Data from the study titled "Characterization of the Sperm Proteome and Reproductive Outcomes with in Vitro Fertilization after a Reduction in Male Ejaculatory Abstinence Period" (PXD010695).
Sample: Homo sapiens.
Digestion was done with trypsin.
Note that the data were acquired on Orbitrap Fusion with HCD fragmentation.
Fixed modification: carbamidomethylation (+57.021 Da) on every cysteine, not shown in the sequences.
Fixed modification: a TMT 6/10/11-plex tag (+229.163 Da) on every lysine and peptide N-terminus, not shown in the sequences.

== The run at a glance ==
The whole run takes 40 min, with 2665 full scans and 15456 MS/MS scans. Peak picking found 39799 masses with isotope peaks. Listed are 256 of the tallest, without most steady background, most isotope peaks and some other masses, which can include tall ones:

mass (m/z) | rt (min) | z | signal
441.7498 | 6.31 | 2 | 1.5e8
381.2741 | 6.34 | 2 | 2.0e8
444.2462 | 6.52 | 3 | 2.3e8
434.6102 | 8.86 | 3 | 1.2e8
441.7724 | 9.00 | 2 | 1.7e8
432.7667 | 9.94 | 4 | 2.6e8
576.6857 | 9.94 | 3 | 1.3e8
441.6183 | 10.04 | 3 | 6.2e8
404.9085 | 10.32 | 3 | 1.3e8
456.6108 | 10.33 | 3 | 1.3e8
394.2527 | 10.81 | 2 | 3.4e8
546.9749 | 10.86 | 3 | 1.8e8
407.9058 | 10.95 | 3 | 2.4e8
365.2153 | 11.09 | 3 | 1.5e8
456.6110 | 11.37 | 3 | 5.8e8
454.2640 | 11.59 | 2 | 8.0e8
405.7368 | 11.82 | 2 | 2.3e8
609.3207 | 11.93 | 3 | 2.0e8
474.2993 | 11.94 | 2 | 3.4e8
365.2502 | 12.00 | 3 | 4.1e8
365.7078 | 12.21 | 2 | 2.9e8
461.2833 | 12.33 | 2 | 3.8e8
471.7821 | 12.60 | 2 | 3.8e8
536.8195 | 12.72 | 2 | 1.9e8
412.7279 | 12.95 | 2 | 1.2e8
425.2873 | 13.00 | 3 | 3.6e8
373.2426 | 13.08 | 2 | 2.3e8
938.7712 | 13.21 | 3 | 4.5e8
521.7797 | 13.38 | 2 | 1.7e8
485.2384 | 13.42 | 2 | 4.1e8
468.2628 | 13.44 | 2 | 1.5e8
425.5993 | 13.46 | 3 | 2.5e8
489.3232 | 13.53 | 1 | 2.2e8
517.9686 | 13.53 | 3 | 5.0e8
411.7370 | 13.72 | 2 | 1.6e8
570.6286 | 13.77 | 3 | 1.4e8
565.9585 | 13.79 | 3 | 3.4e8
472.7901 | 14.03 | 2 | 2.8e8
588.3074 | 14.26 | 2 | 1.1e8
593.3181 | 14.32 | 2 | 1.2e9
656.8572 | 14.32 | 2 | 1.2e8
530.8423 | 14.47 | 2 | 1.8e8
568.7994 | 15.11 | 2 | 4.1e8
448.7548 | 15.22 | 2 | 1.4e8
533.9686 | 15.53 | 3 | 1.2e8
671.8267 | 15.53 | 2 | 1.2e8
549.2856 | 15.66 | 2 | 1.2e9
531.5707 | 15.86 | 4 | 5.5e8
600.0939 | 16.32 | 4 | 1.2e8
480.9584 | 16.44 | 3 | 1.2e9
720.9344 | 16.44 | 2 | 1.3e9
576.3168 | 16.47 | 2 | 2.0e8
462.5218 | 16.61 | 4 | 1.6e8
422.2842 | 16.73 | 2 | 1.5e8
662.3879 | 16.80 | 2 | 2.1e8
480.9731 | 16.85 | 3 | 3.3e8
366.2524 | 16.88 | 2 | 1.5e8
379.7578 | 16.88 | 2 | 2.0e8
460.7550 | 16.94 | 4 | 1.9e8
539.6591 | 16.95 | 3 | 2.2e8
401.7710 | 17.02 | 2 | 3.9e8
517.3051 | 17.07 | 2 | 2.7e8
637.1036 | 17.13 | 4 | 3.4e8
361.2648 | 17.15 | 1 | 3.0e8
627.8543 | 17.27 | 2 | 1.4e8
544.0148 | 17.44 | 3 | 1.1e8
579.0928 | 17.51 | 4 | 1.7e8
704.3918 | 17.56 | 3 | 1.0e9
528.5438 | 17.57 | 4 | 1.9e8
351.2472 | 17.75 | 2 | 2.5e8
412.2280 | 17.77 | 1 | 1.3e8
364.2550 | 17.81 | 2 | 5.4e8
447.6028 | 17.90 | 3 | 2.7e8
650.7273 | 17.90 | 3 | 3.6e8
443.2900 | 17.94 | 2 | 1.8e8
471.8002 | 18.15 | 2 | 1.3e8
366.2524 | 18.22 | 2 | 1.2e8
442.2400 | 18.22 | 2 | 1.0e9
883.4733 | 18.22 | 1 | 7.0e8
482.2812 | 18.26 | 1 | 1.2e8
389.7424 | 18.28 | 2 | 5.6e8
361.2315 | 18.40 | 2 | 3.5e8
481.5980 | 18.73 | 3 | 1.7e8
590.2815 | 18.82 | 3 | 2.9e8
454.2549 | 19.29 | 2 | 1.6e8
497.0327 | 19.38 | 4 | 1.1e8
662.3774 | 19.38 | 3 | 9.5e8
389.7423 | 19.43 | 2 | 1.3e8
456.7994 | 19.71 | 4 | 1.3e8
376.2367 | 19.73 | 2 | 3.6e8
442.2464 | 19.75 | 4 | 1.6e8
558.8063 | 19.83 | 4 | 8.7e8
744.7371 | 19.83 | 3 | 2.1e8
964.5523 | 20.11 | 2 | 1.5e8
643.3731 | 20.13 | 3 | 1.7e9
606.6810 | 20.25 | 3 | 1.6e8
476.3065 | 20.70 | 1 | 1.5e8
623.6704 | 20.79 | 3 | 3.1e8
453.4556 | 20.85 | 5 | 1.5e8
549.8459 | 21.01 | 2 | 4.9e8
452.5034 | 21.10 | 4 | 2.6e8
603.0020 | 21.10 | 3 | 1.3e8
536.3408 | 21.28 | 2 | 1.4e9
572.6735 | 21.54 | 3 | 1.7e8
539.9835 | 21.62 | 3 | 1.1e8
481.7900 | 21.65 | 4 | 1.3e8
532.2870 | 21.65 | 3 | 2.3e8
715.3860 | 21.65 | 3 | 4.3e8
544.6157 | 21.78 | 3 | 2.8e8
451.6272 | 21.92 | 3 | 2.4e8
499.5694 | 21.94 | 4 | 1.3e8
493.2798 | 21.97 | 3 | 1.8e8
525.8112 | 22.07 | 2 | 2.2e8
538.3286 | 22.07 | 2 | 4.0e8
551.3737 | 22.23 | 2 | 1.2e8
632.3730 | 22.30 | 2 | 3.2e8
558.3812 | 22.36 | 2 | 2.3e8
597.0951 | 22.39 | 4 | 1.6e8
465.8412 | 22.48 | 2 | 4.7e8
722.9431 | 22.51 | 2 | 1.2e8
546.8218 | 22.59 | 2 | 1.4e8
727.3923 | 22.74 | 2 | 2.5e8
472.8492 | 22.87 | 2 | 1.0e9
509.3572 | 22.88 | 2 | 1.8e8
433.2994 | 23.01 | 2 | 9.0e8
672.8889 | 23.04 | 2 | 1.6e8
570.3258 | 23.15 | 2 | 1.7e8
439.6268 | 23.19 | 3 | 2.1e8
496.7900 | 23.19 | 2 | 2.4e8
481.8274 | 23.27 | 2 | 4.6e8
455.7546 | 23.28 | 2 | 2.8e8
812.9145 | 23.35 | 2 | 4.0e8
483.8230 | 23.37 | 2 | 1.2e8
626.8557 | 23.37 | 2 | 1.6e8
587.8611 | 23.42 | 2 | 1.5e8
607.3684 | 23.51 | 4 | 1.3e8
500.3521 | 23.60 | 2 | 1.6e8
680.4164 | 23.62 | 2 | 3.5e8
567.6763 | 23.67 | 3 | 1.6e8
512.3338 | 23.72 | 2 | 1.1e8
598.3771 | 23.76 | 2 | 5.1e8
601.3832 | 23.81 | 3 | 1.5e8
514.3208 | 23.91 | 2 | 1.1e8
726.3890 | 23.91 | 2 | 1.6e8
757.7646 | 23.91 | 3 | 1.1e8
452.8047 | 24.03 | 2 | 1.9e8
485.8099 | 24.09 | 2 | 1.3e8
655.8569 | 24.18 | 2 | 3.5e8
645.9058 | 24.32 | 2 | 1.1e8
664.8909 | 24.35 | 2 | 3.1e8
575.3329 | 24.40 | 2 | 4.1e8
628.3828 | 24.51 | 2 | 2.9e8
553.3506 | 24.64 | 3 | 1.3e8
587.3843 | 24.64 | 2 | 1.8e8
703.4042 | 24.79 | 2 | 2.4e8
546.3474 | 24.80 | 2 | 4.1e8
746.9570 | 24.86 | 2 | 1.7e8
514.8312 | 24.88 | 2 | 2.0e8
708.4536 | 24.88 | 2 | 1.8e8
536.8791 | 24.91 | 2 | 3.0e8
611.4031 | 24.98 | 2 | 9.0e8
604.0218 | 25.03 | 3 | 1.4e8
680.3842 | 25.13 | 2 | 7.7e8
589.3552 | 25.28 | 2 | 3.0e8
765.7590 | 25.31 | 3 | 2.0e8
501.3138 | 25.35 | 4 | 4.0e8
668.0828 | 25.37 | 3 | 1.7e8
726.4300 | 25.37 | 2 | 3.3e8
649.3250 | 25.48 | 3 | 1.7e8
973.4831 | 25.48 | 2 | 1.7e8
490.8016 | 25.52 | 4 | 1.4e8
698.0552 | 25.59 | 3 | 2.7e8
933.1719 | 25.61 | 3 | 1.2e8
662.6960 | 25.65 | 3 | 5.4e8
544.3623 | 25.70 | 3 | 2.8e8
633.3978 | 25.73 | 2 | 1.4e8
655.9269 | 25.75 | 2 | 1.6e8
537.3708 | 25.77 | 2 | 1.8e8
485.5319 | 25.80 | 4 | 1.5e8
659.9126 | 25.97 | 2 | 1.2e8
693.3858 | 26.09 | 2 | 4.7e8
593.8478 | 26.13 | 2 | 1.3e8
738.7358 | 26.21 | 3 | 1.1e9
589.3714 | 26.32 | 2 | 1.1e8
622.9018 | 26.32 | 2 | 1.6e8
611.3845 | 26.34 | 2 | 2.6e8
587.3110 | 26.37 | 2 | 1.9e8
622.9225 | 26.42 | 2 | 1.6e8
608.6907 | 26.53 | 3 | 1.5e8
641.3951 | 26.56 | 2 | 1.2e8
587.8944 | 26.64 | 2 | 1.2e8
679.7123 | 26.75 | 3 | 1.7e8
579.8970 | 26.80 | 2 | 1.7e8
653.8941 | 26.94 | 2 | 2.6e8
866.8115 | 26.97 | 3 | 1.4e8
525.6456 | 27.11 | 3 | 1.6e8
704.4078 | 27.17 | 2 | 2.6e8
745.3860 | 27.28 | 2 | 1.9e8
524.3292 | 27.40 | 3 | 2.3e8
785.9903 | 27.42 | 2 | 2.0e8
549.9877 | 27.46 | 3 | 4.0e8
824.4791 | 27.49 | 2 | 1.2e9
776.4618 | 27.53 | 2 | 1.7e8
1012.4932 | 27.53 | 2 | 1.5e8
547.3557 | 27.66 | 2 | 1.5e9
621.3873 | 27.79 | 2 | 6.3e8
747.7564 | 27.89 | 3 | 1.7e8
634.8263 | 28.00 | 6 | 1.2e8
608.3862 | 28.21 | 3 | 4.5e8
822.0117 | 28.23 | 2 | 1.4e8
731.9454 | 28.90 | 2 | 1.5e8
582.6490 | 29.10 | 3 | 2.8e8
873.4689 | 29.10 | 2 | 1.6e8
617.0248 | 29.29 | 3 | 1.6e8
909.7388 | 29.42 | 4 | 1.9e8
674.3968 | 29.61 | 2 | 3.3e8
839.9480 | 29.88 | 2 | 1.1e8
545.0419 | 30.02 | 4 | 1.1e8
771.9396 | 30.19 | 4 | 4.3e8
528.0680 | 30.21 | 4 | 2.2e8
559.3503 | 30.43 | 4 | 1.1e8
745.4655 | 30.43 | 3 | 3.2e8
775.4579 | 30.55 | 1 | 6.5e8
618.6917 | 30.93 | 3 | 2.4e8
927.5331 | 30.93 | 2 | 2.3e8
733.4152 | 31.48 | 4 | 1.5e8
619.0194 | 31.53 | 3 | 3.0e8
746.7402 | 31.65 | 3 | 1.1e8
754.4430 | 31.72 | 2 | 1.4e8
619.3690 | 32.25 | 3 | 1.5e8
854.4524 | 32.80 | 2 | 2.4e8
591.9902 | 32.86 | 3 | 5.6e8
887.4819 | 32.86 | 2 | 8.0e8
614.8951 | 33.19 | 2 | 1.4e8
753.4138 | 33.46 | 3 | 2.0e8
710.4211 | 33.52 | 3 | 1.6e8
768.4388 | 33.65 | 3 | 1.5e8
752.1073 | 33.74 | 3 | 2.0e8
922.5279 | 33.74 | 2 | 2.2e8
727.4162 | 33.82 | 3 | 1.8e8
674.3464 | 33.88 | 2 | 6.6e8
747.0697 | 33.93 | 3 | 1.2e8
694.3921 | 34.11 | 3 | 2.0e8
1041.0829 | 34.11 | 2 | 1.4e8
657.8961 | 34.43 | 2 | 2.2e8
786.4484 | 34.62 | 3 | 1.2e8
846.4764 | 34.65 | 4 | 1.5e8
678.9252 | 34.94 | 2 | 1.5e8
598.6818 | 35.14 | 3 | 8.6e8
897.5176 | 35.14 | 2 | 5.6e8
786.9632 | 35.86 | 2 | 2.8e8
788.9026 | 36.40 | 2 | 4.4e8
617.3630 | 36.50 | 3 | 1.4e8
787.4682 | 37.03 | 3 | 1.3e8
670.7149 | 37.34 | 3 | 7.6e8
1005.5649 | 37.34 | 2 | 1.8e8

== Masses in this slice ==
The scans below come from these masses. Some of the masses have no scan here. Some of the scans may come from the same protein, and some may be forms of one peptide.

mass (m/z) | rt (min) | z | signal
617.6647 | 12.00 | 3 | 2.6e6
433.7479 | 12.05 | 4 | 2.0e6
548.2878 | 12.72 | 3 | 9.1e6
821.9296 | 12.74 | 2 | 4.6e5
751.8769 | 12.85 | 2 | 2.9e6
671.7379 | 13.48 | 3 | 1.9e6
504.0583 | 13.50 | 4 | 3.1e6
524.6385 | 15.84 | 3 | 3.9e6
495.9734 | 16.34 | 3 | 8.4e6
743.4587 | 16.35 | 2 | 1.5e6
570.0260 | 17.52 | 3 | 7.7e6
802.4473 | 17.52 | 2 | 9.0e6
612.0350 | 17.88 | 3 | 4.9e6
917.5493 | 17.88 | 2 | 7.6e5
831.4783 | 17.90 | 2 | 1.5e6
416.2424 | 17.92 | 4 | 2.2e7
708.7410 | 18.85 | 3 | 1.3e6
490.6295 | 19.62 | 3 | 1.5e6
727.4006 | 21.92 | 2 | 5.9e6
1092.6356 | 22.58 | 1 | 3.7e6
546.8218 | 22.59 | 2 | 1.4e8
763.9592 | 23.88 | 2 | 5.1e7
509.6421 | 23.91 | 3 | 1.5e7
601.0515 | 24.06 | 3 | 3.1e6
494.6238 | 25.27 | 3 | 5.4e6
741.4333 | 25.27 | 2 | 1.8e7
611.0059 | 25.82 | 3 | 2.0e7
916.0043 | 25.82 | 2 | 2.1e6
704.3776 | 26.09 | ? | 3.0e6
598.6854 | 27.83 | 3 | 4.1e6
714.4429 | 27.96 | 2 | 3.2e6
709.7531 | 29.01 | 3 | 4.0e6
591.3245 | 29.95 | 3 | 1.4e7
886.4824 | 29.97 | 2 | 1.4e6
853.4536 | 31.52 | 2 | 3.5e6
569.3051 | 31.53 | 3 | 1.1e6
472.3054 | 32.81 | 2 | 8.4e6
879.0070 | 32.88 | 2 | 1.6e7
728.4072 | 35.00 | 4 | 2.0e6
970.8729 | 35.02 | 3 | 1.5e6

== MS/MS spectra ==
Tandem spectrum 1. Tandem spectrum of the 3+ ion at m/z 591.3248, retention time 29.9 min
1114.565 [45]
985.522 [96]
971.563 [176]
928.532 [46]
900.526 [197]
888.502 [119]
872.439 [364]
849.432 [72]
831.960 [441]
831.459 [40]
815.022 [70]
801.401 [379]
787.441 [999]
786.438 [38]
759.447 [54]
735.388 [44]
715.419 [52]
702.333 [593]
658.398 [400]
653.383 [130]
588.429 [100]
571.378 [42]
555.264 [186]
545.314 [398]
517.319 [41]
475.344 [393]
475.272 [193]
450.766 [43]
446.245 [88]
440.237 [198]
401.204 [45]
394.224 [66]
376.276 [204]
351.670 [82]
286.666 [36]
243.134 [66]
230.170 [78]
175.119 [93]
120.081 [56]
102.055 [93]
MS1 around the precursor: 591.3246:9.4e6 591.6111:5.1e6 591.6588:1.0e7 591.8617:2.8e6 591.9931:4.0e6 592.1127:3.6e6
Interpreted peaks:
787.441,b5
702.333,y5
658.398,b4
545.314,b3
801.401,y6
872.439,y7
440.237,y3
900.526,b6
555.264,y4
971.563,b7
985.522,y8
102.055,immonium E
175.119,y1
446.245,b2
351.670,y5(2+)
230.170,whole tag
243.134,internal-LE
120.081,immonium F
759.447,a5
1114.565,y9
401.204,y6(2+)
517.319,a3
Interpretation: DTVLELAVFDQHR, probability 99%

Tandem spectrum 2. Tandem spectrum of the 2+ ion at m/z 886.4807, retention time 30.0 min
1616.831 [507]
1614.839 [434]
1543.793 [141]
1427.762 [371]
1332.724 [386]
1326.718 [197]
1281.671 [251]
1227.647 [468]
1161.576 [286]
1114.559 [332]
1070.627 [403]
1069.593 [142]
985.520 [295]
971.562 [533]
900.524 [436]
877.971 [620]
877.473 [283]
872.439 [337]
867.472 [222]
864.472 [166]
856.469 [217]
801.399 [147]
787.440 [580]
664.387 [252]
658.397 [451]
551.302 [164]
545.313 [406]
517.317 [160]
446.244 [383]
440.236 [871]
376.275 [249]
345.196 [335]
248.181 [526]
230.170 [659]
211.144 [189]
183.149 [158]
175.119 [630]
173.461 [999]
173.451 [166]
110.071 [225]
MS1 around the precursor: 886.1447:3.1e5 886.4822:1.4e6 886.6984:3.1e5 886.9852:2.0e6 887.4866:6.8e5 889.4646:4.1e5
Same neutral mass as scan 1, in a different charge state and at about the same time. The peaks in common include that scan's b6, b7, y1, y3, y6, y7, y8 and y9.
Interpreted peaks:
440.236,y3
230.170,whole tag
175.119,y1
877.971,parent-NH3(2+)
787.440,b5
971.562,b7
1227.647,y10
658.397,b4
900.524,b6
545.313,b3
1070.627,b8
1332.724,b10
446.244,b2
1427.762,y12
872.439,y7
345.196,b1
1114.559,y9
985.520,y8
877.473,parent-H2O(2+)
110.071,immonium H
1326.718,y11
517.317,a3
801.399,y6
Interpretation: DTVLELAVFDQHR, probability 99%

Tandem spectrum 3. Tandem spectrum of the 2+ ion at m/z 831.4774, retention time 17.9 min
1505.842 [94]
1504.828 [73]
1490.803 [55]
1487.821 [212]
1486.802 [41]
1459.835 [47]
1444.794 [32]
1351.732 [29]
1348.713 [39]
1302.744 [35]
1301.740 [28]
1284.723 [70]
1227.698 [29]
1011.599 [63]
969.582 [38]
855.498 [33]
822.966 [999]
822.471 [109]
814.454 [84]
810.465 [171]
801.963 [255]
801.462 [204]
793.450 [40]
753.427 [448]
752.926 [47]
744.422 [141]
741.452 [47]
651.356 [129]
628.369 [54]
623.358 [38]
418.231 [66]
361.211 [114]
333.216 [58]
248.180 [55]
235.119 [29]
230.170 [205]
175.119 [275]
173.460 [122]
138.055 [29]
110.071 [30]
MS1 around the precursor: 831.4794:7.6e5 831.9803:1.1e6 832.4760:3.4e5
Interpreted peaks:
822.966,parent-NH3(2+)
175.119,y1
1487.821,b11
230.170,whole tag
744.422,b11(2+)
651.356,y5
361.211,b1
822.471,parent-H2O(2+)
1284.723,y11-NH3
418.231,b2
1011.599,b7
333.216,a1
628.369,b4
741.452,b5
1459.835,a11
623.358,b9(2+)
1302.744,y11 isotope
855.498,b6
110.071,immonium H
1227.698,b9-H2O
235.119,internal-PH
1301.740,y11
Interpretation: MGPLINRPHLER, probability 99%

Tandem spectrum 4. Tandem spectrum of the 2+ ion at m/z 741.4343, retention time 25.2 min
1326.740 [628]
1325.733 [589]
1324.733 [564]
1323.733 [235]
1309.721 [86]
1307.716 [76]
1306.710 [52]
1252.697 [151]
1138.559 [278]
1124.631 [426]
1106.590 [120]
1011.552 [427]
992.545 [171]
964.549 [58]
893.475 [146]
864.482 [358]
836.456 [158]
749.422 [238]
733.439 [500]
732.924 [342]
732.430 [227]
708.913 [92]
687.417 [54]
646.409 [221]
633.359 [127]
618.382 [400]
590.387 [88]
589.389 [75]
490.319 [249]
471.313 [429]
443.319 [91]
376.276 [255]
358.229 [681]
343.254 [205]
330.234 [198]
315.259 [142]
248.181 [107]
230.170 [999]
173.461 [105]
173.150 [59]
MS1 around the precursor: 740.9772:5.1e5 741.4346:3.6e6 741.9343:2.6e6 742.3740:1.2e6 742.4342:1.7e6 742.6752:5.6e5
Interpreted peaks:
230.170,whole tag
358.229,b1
733.439,y5
471.313,b2
1011.552,y7
1124.631,y8
618.382,b3
864.482,y6
732.924,parent-NH3(2+)
376.276,y1
490.319,y2
749.422,b4
732.430,parent-H2O(2+)
646.409,y4
330.234,a1
992.545,b7
836.456,b5
893.475,b6
1106.590,b8
443.319,a2
590.387,a3
589.389,y3
964.549,a7
Interpretation: QLFMSGVNK, probability 99%

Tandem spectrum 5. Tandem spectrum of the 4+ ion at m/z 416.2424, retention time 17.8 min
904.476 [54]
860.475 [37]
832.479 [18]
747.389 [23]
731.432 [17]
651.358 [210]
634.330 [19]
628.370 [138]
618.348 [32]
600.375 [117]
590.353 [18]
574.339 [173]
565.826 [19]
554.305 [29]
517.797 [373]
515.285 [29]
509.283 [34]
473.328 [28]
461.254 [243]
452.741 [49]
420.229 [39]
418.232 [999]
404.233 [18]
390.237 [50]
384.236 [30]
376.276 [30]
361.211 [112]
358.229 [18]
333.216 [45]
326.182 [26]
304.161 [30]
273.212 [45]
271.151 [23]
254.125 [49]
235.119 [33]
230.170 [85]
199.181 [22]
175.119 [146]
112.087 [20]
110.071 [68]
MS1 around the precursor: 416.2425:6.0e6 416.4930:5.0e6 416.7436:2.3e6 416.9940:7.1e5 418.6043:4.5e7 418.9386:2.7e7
Same neutral mass as scan 3, at another charge and at about the same time. The peaks in common include scan 3's b1, b2, b4, y1 and y5.
Interpreted peaks:
418.232,b2
517.797,y8(2+)
461.254,y7(2+)
651.358,y5
574.339,y9(2+)
175.119,y1
628.370,b4
600.375,a4
361.211,b1
230.170,whole tag
110.071,immonium H
904.476,y7-NH3
390.237,a2
452.741,y7-NH3(2+)
333.216,a1
509.283,y8-NH3(2+)
235.119,internal-PH
304.161,y2
384.236,internal-INR
554.305,y4
515.285,b3
326.182,y5(2+)
271.151,internal-NR
112.087,immonium R-NH3
565.826,y9-NH3(2+)
634.330,y5-NH3
404.233,y6(2+)
Interpretation: MGPLINRPHLER, probability 99%

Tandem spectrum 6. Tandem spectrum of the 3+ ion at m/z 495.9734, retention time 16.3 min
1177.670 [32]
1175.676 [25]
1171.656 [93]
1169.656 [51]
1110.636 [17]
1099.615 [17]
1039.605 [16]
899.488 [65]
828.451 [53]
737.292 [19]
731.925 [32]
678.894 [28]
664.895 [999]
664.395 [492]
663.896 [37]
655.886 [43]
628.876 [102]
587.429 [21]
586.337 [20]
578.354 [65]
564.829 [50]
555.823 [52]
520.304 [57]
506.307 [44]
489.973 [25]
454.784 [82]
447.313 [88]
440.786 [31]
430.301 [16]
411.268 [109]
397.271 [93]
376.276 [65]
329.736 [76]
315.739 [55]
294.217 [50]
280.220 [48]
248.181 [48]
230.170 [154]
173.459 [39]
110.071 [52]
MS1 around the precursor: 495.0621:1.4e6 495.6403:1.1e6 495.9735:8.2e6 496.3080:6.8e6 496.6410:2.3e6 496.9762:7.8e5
Interpreted peaks:
230.170,whole tag
411.268,b3(2+)
447.313,y2
454.784,b4(2+)
329.736,b2(2+)
376.276,y1
899.488,y6
578.354,y3
520.304,b5(2+)
828.451,y5
555.823,b6(2+)
294.217,b1(2+)
489.973,parent-H2O(3+)
587.429,b1
1110.636,b6
1039.605,b5
Interpretation: KAYSMAK, probability 99%

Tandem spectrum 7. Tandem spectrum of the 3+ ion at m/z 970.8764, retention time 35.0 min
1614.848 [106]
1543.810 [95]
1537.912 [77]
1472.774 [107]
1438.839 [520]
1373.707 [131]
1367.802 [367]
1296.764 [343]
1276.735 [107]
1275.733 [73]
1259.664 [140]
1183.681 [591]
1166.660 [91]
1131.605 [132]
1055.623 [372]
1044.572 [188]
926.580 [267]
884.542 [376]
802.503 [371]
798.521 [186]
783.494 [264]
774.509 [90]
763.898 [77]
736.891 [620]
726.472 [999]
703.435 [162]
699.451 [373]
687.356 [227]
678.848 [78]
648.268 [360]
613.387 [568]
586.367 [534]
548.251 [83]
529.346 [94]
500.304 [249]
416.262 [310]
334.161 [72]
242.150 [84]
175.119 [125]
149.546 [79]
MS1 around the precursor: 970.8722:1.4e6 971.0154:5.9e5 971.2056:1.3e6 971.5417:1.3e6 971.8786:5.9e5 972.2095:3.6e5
Interpreted peaks:
726.472,b5
1183.681,y11
613.387,b4
586.367,y6
1438.839,y14
884.542,b7
699.451,y7
1055.623,y10
1367.802,y13
1296.764,y12
416.262,y4
926.580,y9
783.494,b6
500.304,b3
1044.572,b8
798.521,y8
1259.664,b10
1131.605,b9
1373.707,b11
175.119,y1
1472.774,b12
1614.848,b14
1543.810,b13
529.346,y5
1166.660,y11-NH3
242.150,internal-QL
1537.912,y15
Interpretation: AAQLIGTCSQNVAAIQEQVLGLGALR, probability 99%

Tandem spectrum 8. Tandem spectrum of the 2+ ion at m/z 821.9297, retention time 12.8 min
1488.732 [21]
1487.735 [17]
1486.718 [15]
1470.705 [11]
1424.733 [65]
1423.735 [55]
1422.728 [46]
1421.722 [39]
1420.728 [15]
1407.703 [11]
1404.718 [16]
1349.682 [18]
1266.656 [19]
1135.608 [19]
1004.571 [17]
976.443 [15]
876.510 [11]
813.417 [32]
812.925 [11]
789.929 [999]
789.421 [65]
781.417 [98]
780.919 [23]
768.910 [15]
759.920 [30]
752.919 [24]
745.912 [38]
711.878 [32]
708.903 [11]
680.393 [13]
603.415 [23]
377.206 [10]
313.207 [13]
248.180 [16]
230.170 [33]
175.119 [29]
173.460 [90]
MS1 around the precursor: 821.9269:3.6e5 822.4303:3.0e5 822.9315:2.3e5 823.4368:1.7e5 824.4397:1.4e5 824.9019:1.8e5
Interpreted peaks:
789.929,parent-CH4SO(2+)
230.170,whole tag
813.417,parent-NH3(2+)
175.119,y1
603.415,y3
1135.608,y8
1266.656,y9
1004.571,y7
976.443,b7-CH4SO
876.510,y6
812.925,parent-H2O(2+)
377.206,b1
Interpretation: M(ox)MMQSGEAKR, probability 90%

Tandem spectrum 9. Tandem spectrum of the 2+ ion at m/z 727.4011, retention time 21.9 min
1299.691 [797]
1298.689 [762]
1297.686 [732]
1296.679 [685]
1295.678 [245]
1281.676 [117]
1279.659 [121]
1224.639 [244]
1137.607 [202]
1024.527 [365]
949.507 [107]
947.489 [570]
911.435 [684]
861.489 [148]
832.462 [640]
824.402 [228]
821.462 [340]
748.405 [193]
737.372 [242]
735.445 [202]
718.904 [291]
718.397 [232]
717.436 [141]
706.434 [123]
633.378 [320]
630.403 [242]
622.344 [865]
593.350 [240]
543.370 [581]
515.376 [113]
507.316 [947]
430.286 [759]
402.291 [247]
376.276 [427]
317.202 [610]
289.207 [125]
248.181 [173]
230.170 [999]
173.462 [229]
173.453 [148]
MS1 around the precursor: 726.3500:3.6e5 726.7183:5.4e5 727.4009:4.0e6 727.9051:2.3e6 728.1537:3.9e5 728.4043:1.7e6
Interpreted peaks:
230.170,whole tag
507.316,y2
622.344,y3
430.286,b2
911.435,y6
832.462,b6
317.202,b1
543.370,b3
947.489,b7
376.276,y1
1024.527,y7
718.904,parent-H2O(2+) isotope
402.291,a2
630.403,b4
737.372,y4
718.397,parent-H2O(2+)
824.402,y5
1137.607,y8
717.436,b5
289.207,a1
515.376,a3
Interpretation: SLISSN(deam)DMK, probability 99%

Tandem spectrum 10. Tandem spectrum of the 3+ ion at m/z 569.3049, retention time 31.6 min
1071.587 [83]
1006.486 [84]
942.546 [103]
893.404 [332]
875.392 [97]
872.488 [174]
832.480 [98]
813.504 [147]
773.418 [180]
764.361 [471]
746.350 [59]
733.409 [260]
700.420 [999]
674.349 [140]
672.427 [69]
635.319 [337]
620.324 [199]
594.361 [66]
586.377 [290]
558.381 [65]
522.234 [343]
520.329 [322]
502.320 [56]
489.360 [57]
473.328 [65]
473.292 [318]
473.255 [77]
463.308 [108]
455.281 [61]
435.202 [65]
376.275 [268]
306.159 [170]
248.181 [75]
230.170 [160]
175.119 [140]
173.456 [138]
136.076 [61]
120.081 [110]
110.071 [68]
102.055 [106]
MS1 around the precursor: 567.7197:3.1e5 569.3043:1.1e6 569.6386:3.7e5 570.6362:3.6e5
Interpreted peaks:
700.420,b5
764.361,y6
522.234,y4
635.319,y5
893.404,y7
473.292,b3
586.377,b4
306.159,y2
230.170,whole tag
813.504,b6
175.119,y1
102.055,immonium E
942.546,b7
875.392,y7-H2O
1006.486,y8
1071.587,b8
672.427,a5
435.202,y3
558.381,a4
455.281,b3-H2O
746.350,y6-H2O
Interpretation: VGSLNLEELSEMR, probability 99%

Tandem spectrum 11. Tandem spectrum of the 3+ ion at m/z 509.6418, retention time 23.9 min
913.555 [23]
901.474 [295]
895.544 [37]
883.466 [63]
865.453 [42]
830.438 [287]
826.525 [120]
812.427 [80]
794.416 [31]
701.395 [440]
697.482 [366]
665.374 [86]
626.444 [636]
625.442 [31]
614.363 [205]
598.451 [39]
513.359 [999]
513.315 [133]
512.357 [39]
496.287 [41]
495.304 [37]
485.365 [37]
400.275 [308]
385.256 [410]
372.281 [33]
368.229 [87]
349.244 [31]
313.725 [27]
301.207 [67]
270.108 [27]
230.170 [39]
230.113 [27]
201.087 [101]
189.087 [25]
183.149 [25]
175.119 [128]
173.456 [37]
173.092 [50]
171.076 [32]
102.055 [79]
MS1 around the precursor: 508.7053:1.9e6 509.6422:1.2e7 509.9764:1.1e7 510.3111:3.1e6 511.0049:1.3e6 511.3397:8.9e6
Interpreted peaks:
513.359,b3
626.444,b4
701.395,y6
385.256,y3
697.482,b5
400.275,b2
901.474,y8
830.438,y7
614.363,y5
513.315,y4
175.119,y1
826.525,b6
201.087,internal-AE
368.229,y3-NH3
812.427,y7-H2O
102.055,immonium E
301.207,b1
883.466,y8-H2O
173.092,internal-AE-CO
496.287,y4-NH3
598.451,a4
230.170,whole tag
895.544,b7-H2O
485.365,a3
495.304,y4-H2O
372.281,a2
171.076,internal-ST-H2O
230.113,internal-TQ
189.087,internal-ST
913.555,b7
Interpretation: AVLIAESTQPIR, probability 99%

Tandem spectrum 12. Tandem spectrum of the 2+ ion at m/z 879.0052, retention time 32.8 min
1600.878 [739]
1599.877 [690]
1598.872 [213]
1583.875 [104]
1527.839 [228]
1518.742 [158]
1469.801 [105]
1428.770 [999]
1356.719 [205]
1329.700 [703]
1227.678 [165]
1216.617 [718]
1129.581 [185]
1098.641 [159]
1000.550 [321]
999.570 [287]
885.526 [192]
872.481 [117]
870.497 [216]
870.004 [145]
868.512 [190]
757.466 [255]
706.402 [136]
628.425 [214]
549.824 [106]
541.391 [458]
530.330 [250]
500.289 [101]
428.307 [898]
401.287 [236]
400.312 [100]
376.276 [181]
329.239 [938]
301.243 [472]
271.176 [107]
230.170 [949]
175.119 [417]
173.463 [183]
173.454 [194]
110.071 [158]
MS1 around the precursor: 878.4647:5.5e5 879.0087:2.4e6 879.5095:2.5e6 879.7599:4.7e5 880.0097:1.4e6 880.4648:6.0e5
Interpreted peaks:
1428.770,y12
230.170,whole tag
329.239,b1
428.307,b2
1216.617,y10
1329.700,y11
301.243,a1
541.391,b3
175.119,y1
1000.550,y8
999.570,b7
757.466,b5
530.330,y4
401.287,y3
870.497,parent-NH3(2+)
628.425,b4
1356.719,b10
885.526,b6
1129.581,y9
1227.678,b9
1098.641,b8
870.004,parent-H2O(2+)
872.481,y7
271.176,y2-NH3
1469.801,b11
400.312,a2
Interpretation: VVISEQNVEELLR, probability 99%

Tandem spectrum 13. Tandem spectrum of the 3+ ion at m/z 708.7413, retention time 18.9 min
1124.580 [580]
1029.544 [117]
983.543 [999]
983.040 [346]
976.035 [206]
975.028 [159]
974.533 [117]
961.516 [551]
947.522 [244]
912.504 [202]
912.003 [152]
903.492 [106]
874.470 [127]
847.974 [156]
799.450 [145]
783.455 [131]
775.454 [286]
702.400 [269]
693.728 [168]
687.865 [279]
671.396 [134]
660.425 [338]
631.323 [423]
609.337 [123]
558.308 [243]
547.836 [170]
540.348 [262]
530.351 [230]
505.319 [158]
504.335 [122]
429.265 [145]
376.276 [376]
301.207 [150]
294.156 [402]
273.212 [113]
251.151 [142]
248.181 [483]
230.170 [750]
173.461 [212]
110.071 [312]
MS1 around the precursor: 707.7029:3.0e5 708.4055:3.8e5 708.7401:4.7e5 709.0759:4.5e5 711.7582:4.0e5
Interpreted peaks:
230.170,whole tag
376.276,y1
702.400,parent-H2O(3+)
558.308,b3
912.504,y11(2+) isotope
547.836,y5(2+)
505.319,y2
847.974,y10(2+)
912.003,y11(2+)
301.207,b1
429.265,b2
799.450,b5
671.396,b4
783.455,y9(2+)
874.470,b11(2+)
1029.544,b7
273.212,a1
903.492,y11-NH3(2+)
Interpretation: AQELQTETMKEK selected as M+1, probability 99%

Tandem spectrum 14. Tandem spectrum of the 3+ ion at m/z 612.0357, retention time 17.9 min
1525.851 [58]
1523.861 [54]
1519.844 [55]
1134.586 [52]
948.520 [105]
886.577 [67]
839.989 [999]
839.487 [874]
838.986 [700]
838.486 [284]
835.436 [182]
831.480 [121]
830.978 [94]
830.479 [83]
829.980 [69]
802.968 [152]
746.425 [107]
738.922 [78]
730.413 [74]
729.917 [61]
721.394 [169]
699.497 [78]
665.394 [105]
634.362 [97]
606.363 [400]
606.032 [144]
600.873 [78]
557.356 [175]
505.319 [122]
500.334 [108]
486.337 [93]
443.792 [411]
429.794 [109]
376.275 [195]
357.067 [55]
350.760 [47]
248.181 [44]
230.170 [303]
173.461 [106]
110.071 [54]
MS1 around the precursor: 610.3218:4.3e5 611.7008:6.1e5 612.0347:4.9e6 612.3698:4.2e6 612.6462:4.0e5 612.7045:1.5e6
Interpreted peaks:
443.792,b4(2+)
606.363,parent-NH3(3+)
230.170,whole tag
376.275,y1
835.436,y5
557.356,b6(2+)
721.394,y4
606.032,parent-H2O(3+)
505.319,y2
500.334,b5(2+)
746.425,y9(2+)
665.394,b8(2+)
948.520,y6
634.362,y3
600.873,b7(2+)
730.413,b9(2+) isotope
886.577,b4
729.917,b9(2+)
1134.586,y8
350.760,b2(2+)
Interpretation: LKGEINSEEK, probability 99%

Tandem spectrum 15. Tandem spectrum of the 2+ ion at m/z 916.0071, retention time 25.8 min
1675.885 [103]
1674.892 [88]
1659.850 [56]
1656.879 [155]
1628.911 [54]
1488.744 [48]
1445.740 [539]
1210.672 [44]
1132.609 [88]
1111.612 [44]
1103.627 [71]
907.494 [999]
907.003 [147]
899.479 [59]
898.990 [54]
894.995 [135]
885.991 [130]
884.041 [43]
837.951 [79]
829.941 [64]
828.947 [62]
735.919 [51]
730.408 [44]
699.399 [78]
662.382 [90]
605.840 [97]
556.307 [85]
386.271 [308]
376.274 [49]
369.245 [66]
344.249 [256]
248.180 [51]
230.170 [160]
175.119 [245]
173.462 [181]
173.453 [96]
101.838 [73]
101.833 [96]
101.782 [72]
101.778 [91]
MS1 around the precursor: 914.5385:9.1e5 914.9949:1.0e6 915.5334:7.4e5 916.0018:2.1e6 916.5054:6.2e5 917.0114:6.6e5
Interpreted peaks:
907.494,parent-NH3(2+)
1445.740,y13
386.271,b1
175.119,y1
230.170,whole tag
1656.879,b13
907.003,parent-H2O(2+)
605.840,b9(2+)
662.382,b10(2+)
1132.609,y10
556.307,b8(2+)
699.399,b4
828.947,b13(2+)
735.919,b11(2+)
1210.672,b9
1111.612,b8
Interpretation: RPSENLGQVLFGER, probability 99%

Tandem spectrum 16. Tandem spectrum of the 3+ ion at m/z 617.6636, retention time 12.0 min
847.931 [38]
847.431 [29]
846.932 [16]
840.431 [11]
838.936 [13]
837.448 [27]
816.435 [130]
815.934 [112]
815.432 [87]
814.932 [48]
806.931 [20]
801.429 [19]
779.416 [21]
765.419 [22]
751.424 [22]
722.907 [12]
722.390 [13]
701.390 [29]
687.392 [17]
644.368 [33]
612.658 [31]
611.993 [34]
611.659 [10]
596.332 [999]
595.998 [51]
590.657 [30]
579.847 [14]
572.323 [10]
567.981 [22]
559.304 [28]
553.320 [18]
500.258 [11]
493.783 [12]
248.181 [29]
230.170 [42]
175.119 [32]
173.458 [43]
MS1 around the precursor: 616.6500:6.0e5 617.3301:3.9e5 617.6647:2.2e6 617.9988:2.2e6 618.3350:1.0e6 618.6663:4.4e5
Interpreted peaks:
596.332,parent-CH4SO(3+)
230.170,whole tag
611.993,parent-NH3(3+)
644.368,b8(2+)
175.119,y1
701.390,b9(2+)
559.304,b4
765.419,b10(2+)
801.429,b6
579.847,b7(2+)
838.936,b11(2+)
500.258,y4-CH4SO
611.659,parent-H2O(3+)
Interpretation: NSGALEKENQM(ox)R, probability 90%

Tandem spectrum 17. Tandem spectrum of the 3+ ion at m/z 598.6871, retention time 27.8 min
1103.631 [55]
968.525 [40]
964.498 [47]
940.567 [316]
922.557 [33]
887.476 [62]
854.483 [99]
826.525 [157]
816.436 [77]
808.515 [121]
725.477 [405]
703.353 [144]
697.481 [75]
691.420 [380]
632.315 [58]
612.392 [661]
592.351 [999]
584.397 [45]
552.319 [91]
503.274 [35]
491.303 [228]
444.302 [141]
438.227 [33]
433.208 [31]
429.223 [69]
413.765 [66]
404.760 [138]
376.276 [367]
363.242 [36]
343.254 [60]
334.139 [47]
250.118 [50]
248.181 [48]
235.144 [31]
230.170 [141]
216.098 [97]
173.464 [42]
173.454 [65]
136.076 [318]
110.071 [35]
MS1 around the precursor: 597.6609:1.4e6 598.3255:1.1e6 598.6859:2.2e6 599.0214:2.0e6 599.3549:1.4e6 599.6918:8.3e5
Interpreted peaks:
592.351,y3
612.392,b4
725.477,b5
691.420,y4
376.276,y1
136.076,immonium Y
940.567,b7
491.303,y2
826.525,b6
230.170,whole tag
444.302,b2
808.515,b6-H2O
854.483,y5
216.098,internal-TN
697.481,a5
343.254,b1
1103.631,b8
584.397,a4
968.525,y6
922.557,b7-H2O
Interpretation: ITPAITNYVTDK, probability 99%

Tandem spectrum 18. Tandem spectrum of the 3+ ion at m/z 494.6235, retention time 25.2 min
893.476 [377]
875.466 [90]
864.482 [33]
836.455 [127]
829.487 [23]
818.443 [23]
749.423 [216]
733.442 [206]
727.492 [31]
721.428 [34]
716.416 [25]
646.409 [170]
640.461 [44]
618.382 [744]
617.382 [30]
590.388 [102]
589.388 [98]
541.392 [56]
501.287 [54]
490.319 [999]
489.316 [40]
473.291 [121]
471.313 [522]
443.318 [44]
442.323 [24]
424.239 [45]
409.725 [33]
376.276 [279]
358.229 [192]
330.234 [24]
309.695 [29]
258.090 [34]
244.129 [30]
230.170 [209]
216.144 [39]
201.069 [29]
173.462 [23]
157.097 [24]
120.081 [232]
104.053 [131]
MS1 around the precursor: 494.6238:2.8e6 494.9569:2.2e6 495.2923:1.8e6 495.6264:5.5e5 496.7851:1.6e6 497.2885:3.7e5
The same neutral mass as scan 4, in a different charge state and at about the same time. Recurring here: that scan's b5, b6, y1, y2, y3, y4, y5 and y6.
Interpreted peaks:
490.319,y2
618.382,b3
471.313,b2
893.476,b6
376.276,y1
120.081,immonium F
749.423,b4
230.170,whole tag
733.442,y5
358.229,b1
646.409,y4
104.053,immonium M
836.455,b5
473.291,y2-NH3
590.388,a3
589.388,y3
875.466,b6-H2O
443.318,a2
721.428,a4
864.482,y6
244.129,internal-SGV
716.416,y5-NH3
157.097,internal-GV
330.234,a1
818.443,b5-H2O
Interpretation: QLFMSGVNK, probability 99%

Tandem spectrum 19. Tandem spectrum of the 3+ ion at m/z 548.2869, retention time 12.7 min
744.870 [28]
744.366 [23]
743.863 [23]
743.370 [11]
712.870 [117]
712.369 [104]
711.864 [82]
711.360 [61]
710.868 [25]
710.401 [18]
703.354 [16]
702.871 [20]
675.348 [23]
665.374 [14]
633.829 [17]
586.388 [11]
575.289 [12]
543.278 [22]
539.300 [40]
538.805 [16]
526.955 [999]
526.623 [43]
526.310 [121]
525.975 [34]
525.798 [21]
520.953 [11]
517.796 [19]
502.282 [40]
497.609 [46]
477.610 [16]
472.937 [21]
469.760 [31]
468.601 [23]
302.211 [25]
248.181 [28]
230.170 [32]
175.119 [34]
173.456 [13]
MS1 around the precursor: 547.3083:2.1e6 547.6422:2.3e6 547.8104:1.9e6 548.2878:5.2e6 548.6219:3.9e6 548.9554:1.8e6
Interpreted peaks:
526.955,parent-CH4SO(3+)
175.119,y1
230.170,whole tag
302.211,y3(2+)
633.829,y9(2+)
575.289,b3-CH4SO
586.388,y3-NH3
Interpretation: M(ox)MMQSGEAKR, probability 70%; MM(ox)MQSGEAKR, probability 10%; MMM(ox)QSGEAKR, probability 10%
These differ only in where the modification sits.

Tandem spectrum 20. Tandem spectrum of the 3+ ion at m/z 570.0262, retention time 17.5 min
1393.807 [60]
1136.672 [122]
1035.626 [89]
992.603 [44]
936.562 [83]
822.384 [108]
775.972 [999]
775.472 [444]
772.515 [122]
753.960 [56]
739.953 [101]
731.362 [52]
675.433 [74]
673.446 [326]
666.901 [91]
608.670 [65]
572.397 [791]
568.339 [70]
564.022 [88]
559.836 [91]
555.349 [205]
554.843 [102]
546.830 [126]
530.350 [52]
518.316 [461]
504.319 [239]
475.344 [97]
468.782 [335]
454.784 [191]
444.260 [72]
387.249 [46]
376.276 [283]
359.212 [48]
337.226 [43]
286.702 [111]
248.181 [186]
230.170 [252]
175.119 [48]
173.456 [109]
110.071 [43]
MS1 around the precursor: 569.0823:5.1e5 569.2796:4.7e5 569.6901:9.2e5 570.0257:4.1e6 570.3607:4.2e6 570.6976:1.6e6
Interpreted peaks:
572.397,y3
518.316,b5(2+)
468.782,b4(2+)
673.446,y4
376.276,y1
230.170,whole tag
1136.672,b6
772.515,y5
286.702,y3(2+)
475.344,y2
666.901,b8(2+)
559.836,b6-H2O(2+)
1035.626,b5
564.022,parent-H2O(3+)
936.562,b4
675.433,y8(2+)
359.212,b1
387.249,b3(2+)
992.603,y7
337.226,y4(2+)
Interpretation: EKGYVTPVK, probability 99%

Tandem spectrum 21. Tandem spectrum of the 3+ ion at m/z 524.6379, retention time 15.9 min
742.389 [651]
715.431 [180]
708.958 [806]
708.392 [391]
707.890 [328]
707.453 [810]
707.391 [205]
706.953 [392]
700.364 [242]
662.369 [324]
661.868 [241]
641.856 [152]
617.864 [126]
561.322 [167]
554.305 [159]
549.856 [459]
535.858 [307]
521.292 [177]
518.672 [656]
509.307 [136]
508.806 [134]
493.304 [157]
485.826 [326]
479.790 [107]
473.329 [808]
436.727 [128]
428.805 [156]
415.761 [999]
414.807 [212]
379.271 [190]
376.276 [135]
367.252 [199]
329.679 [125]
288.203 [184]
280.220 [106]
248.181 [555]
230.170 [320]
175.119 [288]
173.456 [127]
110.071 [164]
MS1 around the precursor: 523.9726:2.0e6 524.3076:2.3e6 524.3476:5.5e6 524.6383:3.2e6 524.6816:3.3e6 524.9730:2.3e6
Interpreted peaks:
415.761,b3(2+)
742.389,y5
230.170,whole tag
175.119,y1
561.322,b5(2+)
617.864,b6(2+)
479.790,b4(2+)
Interpretation: KQN(deam)QYIYR, probability 95%

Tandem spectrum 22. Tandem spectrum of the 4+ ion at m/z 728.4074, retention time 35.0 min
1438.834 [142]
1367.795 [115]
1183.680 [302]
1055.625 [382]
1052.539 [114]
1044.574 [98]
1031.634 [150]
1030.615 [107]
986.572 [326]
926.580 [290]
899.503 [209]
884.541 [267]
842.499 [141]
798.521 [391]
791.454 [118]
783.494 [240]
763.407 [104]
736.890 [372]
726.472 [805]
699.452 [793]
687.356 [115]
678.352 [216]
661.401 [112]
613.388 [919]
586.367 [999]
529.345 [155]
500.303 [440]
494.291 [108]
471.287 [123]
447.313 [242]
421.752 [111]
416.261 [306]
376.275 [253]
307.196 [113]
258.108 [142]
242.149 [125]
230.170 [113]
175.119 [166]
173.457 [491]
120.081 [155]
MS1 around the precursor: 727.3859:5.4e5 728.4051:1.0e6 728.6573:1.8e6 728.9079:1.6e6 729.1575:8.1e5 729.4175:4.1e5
Same neutral mass as scan 7, at another charge and at about the same time. Shared peaks include that scan's y6, y7, y8, y9, y10, y11, y13 and y14.
Interpreted peaks:
586.367,y6
613.388,b4
726.472,b5
699.452,y7
500.303,b3
798.521,y8
1055.625,y10
416.261,y4
1183.680,y11
926.580,y9
884.541,b7
783.494,b6
175.119,y1
529.345,y5
258.108,internal-QE
1438.834,y14
242.149,internal-QL
1367.795,y13
230.170,whole tag
1044.574,b8
Interpretation: AAQLIGTCSQNVAAIQEQVLGLGALR, probability 99%

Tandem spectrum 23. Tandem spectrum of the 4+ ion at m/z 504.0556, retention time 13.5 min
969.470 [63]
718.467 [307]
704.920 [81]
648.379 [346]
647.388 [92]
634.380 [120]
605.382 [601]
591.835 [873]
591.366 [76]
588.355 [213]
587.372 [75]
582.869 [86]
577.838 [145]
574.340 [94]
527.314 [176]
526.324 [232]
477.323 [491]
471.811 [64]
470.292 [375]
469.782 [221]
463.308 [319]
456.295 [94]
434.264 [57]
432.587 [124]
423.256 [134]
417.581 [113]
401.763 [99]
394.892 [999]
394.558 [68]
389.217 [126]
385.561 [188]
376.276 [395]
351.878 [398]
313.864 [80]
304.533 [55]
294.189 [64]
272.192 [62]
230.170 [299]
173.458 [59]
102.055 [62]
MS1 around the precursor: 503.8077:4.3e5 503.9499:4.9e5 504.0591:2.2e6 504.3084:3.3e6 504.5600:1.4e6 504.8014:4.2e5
Interpreted peaks:
394.892,b6(3+)
591.835,b6(2+)
605.382,y3
477.323,y2
351.878,b5(3+)
376.276,y1
470.292,b4(2+)
648.379,b7(2+)
718.467,y4
230.170,whole tag
588.355,y3-NH3
527.314,b5(2+)
432.587,b7(3+)
401.763,b3(2+)
704.920,b8(2+)
313.864,b4(3+)
587.372,y3-H2O
294.189,y3-H2O(2+)
102.055,immonium E
Interpretation: TKNHNEIIQTK, probability 99%

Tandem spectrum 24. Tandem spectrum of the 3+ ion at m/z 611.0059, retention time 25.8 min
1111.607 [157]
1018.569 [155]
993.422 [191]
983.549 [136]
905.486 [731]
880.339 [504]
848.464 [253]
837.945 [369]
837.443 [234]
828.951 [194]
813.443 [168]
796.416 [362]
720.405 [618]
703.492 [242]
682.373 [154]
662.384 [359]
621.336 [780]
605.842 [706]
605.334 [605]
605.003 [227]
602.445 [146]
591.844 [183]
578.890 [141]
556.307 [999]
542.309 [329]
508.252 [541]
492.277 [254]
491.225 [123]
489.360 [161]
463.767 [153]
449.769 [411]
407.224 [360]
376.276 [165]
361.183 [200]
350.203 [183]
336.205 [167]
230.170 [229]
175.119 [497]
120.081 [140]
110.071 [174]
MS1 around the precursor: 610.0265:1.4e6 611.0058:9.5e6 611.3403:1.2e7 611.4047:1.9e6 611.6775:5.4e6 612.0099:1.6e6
Same neutral mass as scan 15, in a different charge state and at about the same time. Recurring here: scan 15's b8, b8(2+), b9(2+), b10(2+), b13(2+) and y1.
Interpreted peaks:
556.307,b8(2+)
621.336,y5
905.486,y8
605.842,b9(2+)
720.405,y6
605.334,parent-NH3(3+)
508.252,y4
175.119,y1
796.416,b5-NH3
407.224,b5(2+)
662.384,b10(2+)
492.277,b7(2+)
848.464,y7
230.170,whole tag
605.003,parent-H2O(3+)
361.183,y3
828.951,b13(2+)
350.203,b4(2+)
813.443,b5
1111.607,b8
1018.569,y9
682.373,b4-NH3
463.767,b6(2+)
120.081,immonium F
983.549,b7
491.225,y4-NH3
Interpretation: RPSENLGQVLFGER, probability 99%

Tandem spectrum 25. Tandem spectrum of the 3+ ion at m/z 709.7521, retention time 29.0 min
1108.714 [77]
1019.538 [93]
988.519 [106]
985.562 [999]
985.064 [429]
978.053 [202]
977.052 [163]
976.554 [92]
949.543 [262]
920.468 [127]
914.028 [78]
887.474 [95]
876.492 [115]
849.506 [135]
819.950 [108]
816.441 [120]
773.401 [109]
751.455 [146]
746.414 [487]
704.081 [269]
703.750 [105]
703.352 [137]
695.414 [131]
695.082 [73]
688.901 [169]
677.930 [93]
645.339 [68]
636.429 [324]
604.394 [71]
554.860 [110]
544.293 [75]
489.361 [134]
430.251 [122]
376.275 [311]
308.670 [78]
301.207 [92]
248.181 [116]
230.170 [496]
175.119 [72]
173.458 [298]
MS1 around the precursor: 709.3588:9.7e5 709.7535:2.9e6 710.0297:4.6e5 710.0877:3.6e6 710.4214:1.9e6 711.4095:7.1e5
Interpreted peaks:
230.170,whole tag
746.414,b9(2+)
636.429,y3
376.275,y1
704.081,parent-NH3(3+)
688.901,b8(2+)
751.455,y4
849.506,y10(2+)
489.361,y2
920.468,b6
430.251,b2
876.492,b11(2+)
554.860,y5(2+)
773.401,b5
819.950,b10(2+)
703.750,parent-H2O(3+)
677.930,y7(2+)
1019.538,b7
301.207,b1
914.028,y11(2+)
1108.714,y5
544.293,b3
604.394,y6(2+)
645.339,b4
Interpretation: AENTQFVKDFLK, probability 99%

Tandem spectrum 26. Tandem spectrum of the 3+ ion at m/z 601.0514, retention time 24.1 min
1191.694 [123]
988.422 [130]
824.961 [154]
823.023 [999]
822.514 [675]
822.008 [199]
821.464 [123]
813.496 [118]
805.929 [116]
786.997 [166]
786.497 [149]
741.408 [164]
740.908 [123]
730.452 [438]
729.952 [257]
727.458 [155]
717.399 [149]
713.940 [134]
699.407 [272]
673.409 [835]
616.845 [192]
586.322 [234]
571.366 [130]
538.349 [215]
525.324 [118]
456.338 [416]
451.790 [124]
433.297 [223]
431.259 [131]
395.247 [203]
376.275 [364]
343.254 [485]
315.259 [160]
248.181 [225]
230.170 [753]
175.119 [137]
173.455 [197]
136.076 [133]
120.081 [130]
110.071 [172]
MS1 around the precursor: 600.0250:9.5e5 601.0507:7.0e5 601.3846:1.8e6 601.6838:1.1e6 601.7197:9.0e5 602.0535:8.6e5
Interpreted peaks:
673.409,y8(2+)
230.170,whole tag
343.254,b1
730.452,y9(2+) isotope
456.338,b2
376.275,y1
729.952,y9(2+)
433.297,y2
315.259,a1
451.790,y4-NH3(2+)
Interpretation: LIPESLKEGK, probability 90%

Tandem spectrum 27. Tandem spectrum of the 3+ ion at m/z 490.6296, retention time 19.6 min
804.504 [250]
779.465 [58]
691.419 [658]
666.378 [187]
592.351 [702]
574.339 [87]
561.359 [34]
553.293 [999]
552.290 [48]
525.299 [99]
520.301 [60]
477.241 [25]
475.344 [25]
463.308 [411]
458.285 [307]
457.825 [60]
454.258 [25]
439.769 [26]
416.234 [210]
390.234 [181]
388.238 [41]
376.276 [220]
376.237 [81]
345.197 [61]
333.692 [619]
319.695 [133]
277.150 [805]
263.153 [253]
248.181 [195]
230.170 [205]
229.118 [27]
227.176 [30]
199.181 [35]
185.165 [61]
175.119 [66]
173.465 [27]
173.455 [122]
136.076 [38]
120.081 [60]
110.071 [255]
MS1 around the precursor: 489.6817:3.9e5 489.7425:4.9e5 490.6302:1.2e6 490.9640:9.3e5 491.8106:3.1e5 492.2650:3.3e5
Interpreted peaks:
553.293,b3
277.150,b3(2+)
592.351,y3
691.419,y4
333.692,b4(2+)
463.308,y2
110.071,immonium H
804.504,y5
376.276,y1
416.234,b2
230.170,whole tag
666.378,b4
390.234,b5(2+)
525.299,a3
574.339,y3-H2O
345.197,b1
779.465,b5
388.238,a2
199.181,internal-LL-CO
227.176,internal-LL
229.118,internal-VE
439.769,b6(2+)
Interpretation: DAHLLVESK, probability 99%

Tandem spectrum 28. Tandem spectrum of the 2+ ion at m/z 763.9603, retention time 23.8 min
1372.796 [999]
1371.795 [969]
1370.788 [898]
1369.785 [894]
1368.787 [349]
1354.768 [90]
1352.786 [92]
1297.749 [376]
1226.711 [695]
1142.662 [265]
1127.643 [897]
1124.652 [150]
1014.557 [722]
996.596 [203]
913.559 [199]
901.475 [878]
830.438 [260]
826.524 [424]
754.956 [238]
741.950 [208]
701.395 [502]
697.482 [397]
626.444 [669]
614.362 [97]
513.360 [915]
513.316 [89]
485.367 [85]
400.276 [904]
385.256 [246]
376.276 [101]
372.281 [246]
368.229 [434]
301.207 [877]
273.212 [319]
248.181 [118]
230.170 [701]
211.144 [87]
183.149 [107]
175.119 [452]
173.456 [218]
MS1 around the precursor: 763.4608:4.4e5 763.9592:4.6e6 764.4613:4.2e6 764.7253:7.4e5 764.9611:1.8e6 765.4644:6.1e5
Same neutral mass as scan 11, at another charge and at about the same time. The peaks in common include scan 11's b7, y1, y3, y4, y5, y6, y7 and y8.
Interpreted peaks:
513.360,b3
400.276,b2
1127.643,y10
901.475,y8
301.207,b1
1014.557,y9
230.170,whole tag
1226.711,y11
626.444,b4
701.395,y6
175.119,y1
368.229,y3-NH3
826.524,b6
697.482,b5
273.212,a1
1142.662,b9
830.438,y7
372.281,a2
385.256,y3
754.956,parent-H2O(2+)
996.596,b8-H2O
913.559,b7
1124.652,b9-H2O
183.149,internal-PI-CO
614.362,y5
513.316,y4
211.144,internal-PI
485.367,a3
Interpretation: AVLIAESTQPIR, probability 99%

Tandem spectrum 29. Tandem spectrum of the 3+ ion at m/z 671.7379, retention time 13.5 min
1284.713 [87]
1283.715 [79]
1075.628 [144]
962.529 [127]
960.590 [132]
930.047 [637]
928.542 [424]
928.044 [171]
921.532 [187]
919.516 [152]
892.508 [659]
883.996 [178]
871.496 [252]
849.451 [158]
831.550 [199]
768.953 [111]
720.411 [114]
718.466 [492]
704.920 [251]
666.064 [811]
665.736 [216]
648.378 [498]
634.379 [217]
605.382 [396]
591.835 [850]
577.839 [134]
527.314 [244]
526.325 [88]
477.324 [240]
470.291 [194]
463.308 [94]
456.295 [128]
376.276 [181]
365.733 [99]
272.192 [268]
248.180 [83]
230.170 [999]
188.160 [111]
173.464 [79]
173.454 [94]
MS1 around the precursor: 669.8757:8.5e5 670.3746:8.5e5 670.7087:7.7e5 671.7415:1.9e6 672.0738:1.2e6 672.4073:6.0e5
Same neutral mass as scan 23, at another charge and at about the same time. Shared peaks include scan 23's b5(2+), b6(2+), b7(2+), b8(2+), y1, y2, y3 and y4.
Interpreted peaks:
230.170,whole tag
591.835,b6(2+)
666.064,parent-NH3(3+)
648.378,b7(2+)
718.466,y4
605.382,y3
704.920,b8(2+)
527.314,b5(2+)
477.324,y2
665.736,parent-H2O(3+)
831.550,y5
470.291,b4(2+)
376.276,y1
960.590,y6
768.953,b9(2+)
Interpretation: TKNHNEIIQTK, probability 99%

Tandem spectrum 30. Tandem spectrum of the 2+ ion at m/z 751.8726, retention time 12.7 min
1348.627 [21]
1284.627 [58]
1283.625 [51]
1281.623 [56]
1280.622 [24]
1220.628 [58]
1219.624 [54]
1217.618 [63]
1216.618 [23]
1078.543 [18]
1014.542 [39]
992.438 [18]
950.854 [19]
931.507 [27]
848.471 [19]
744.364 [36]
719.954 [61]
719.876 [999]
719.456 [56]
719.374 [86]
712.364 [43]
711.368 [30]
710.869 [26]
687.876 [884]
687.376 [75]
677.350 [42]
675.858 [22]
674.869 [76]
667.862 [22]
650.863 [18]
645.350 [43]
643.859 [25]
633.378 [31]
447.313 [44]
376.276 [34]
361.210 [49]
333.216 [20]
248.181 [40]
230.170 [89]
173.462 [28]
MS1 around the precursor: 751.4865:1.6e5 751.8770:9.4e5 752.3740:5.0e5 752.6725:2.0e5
Interpreted peaks:
719.876,parent-CH4SO(2+)
230.170,whole tag
361.210,b1
447.313,y2
376.276,y1
633.378,y4
931.507,y7-CH4SO
333.216,a1
848.471,y6
1078.543,y8-CH4SO
992.438,b7-CH4SO
Interpretation: MM(ox)M(ox)QSGEAK, probability 80%; M(ox)MM(ox)QSGEAK, probability 5%
These differ only in where the modification sits.

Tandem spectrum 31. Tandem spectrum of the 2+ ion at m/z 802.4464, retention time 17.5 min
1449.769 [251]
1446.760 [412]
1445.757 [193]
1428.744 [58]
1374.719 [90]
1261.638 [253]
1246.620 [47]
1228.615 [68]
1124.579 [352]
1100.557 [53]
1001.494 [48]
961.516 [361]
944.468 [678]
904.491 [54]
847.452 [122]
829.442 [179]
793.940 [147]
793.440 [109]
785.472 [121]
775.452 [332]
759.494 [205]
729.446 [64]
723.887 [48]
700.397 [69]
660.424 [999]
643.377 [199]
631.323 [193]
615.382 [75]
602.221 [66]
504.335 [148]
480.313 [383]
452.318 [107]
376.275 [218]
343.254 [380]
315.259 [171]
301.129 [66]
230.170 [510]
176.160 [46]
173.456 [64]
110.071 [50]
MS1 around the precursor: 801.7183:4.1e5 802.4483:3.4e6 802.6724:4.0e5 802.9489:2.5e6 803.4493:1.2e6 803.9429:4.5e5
Interpreted peaks: nothing assigned
Interpretation: no reliable match

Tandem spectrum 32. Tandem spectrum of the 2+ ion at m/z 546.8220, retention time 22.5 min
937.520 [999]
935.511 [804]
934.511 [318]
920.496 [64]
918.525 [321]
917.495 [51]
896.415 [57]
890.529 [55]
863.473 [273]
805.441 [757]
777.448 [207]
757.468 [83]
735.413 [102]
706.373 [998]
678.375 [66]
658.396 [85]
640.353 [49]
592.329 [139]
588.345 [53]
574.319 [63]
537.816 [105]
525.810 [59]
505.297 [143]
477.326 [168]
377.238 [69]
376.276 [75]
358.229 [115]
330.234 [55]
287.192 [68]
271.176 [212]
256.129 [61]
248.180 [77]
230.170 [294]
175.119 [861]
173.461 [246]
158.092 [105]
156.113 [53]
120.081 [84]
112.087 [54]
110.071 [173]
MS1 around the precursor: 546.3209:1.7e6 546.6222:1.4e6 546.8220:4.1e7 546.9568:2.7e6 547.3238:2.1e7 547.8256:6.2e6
Interpreted peaks:
706.373,b5
175.119,y1
805.441,b6
918.525,b7
230.170,whole tag
271.176,y2-NH3
777.448,a6
505.297,b3
592.329,b4
358.229,b2
537.816,parent-H2O(2+)
158.092,y1-NH3
735.413,y6
120.081,immonium F
287.192,b1
678.375,a5
574.319,b4-H2O
890.529,a7
330.234,a2
112.087,immonium R-NH3
588.345,y5
Interpretation: GAFSNVLR, probability 99%

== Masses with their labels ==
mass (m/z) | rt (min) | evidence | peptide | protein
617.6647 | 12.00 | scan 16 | NSGALEKENQM(ox)R | HMOX2
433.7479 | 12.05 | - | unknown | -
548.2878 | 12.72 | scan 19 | M(ox)MMQSGEAKR (site uncertain) | SLC25A31
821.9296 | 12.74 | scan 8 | M(ox)MMQSGEAKR | SLC25A31
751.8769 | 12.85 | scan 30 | MM(ox)M(ox)QSGEAK (site uncertain) | SLC25A31
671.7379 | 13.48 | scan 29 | TKNHNEIIQTK | CCDC39
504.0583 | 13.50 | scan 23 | TKNHNEIIQTK | CCDC39
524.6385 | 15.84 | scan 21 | KQN(deam)QYIYR | NUP210L
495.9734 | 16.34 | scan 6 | KAYSMAK | PFN2
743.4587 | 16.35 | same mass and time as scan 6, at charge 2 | KAYSMAK | PFN2
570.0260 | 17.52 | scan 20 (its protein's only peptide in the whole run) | EKGYVTPVK | CTSL (or a close relative) (rests on one peptide)
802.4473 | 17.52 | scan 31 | unknown | -
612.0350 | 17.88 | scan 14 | LKGEINSEEK | CCDC39
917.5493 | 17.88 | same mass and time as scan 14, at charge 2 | LKGEINSEEK | CCDC39
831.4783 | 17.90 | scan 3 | MGPLINRPHLER | ALDH9A1
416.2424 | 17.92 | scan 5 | MGPLINRPHLER | ALDH9A1
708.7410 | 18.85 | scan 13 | AQELQTETMKEK selected as M+1 | CCDC39
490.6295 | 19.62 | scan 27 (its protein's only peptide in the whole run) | DAHLLVESK | LRPPRC (rests on one peptide)
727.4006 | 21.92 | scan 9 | SLISSN(deam)DMK | CCIN
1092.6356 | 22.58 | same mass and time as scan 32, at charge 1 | GAFSNVLR | SLC25A31
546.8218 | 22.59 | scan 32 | GAFSNVLR | SLC25A31
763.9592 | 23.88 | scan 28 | AVLIAESTQPIR | NUP210L
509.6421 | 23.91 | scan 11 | AVLIAESTQPIR | NUP210L
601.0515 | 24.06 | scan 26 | LIPESLKEGK | DNAH12
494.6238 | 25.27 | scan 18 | QLFMSGVNK | SLC25A31
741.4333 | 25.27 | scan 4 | QLFMSGVNK | SLC25A31
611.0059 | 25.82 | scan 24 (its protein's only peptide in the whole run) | RPSENLGQVLFGER | TM9SF2 (rests on one peptide)
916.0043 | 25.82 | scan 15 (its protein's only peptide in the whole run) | RPSENLGQVLFGER | TM9SF2 (rests on one peptide)
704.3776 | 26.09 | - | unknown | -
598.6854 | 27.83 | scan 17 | ITPAITNYVTDK | DNAH12
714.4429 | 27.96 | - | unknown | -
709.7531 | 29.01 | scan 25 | AENTQFVKDFLK | HMOX2
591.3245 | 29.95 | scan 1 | DTVLELAVFDQHR | NUP210L
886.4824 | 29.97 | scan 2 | DTVLELAVFDQHR | NUP210L
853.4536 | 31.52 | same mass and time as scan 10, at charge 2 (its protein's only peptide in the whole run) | VGSLNLEELSEMR | OS9 (rests on one peptide)
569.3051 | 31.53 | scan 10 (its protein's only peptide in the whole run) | VGSLNLEELSEMR | OS9 (rests on one peptide)
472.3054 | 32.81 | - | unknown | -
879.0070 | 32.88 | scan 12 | VVISEQNVEELLR | CCIN
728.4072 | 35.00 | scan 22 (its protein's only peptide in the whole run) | AAQLIGTCSQNVAAIQEQVLGLGALR | HSPBP1 (rests on one peptide)
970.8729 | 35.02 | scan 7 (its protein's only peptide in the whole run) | AAQLIGTCSQNVAAIQEQVLGLGALR | HSPBP1 (rests on one peptide)

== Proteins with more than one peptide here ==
- Scans 1, 2, 11, 21 and 28: 3 peptides of Nuclear pore membrane glycoprotein 210-like (NUP210L, Q5VU65). These scans cover residues 92-103, 713-720 and 795-807 of its 1888 residues.
- Scans 4, 8, 18, 19, 30 and 32: 4 peptides of ADP/ATP translocase 4 (SLC25A31, Q9H0C2). These scans cover residues 109-117, 250-259 and 283-290 of its 315 residues.
- Scans 9 and 12: 2 peptides of Calicin (CCIN, Q13939). These scans cover residues 55-63 and 94-106 of its 588 residues.
- Scans 13, 14, 23 and 29: 3 peptides of Coiled-coil domain-containing protein 39 (CCDC39, Q9UFE4). These scans cover residues 349-359, 406-417 and 468-477 of its 941 residues.
- Scans 16 and 25: 2 peptides of Heme oxygenase 2 (HMOX2, P30519). These scans cover residues 18-29 and 48-59 of its 316 residues.
- Scans 17 and 26: 2 peptides of Dynein axonemal heavy chain 12 (DNAH12, Q6ZR08). These scans cover residues 122-131 and 2459-2470 of its 3092 residues.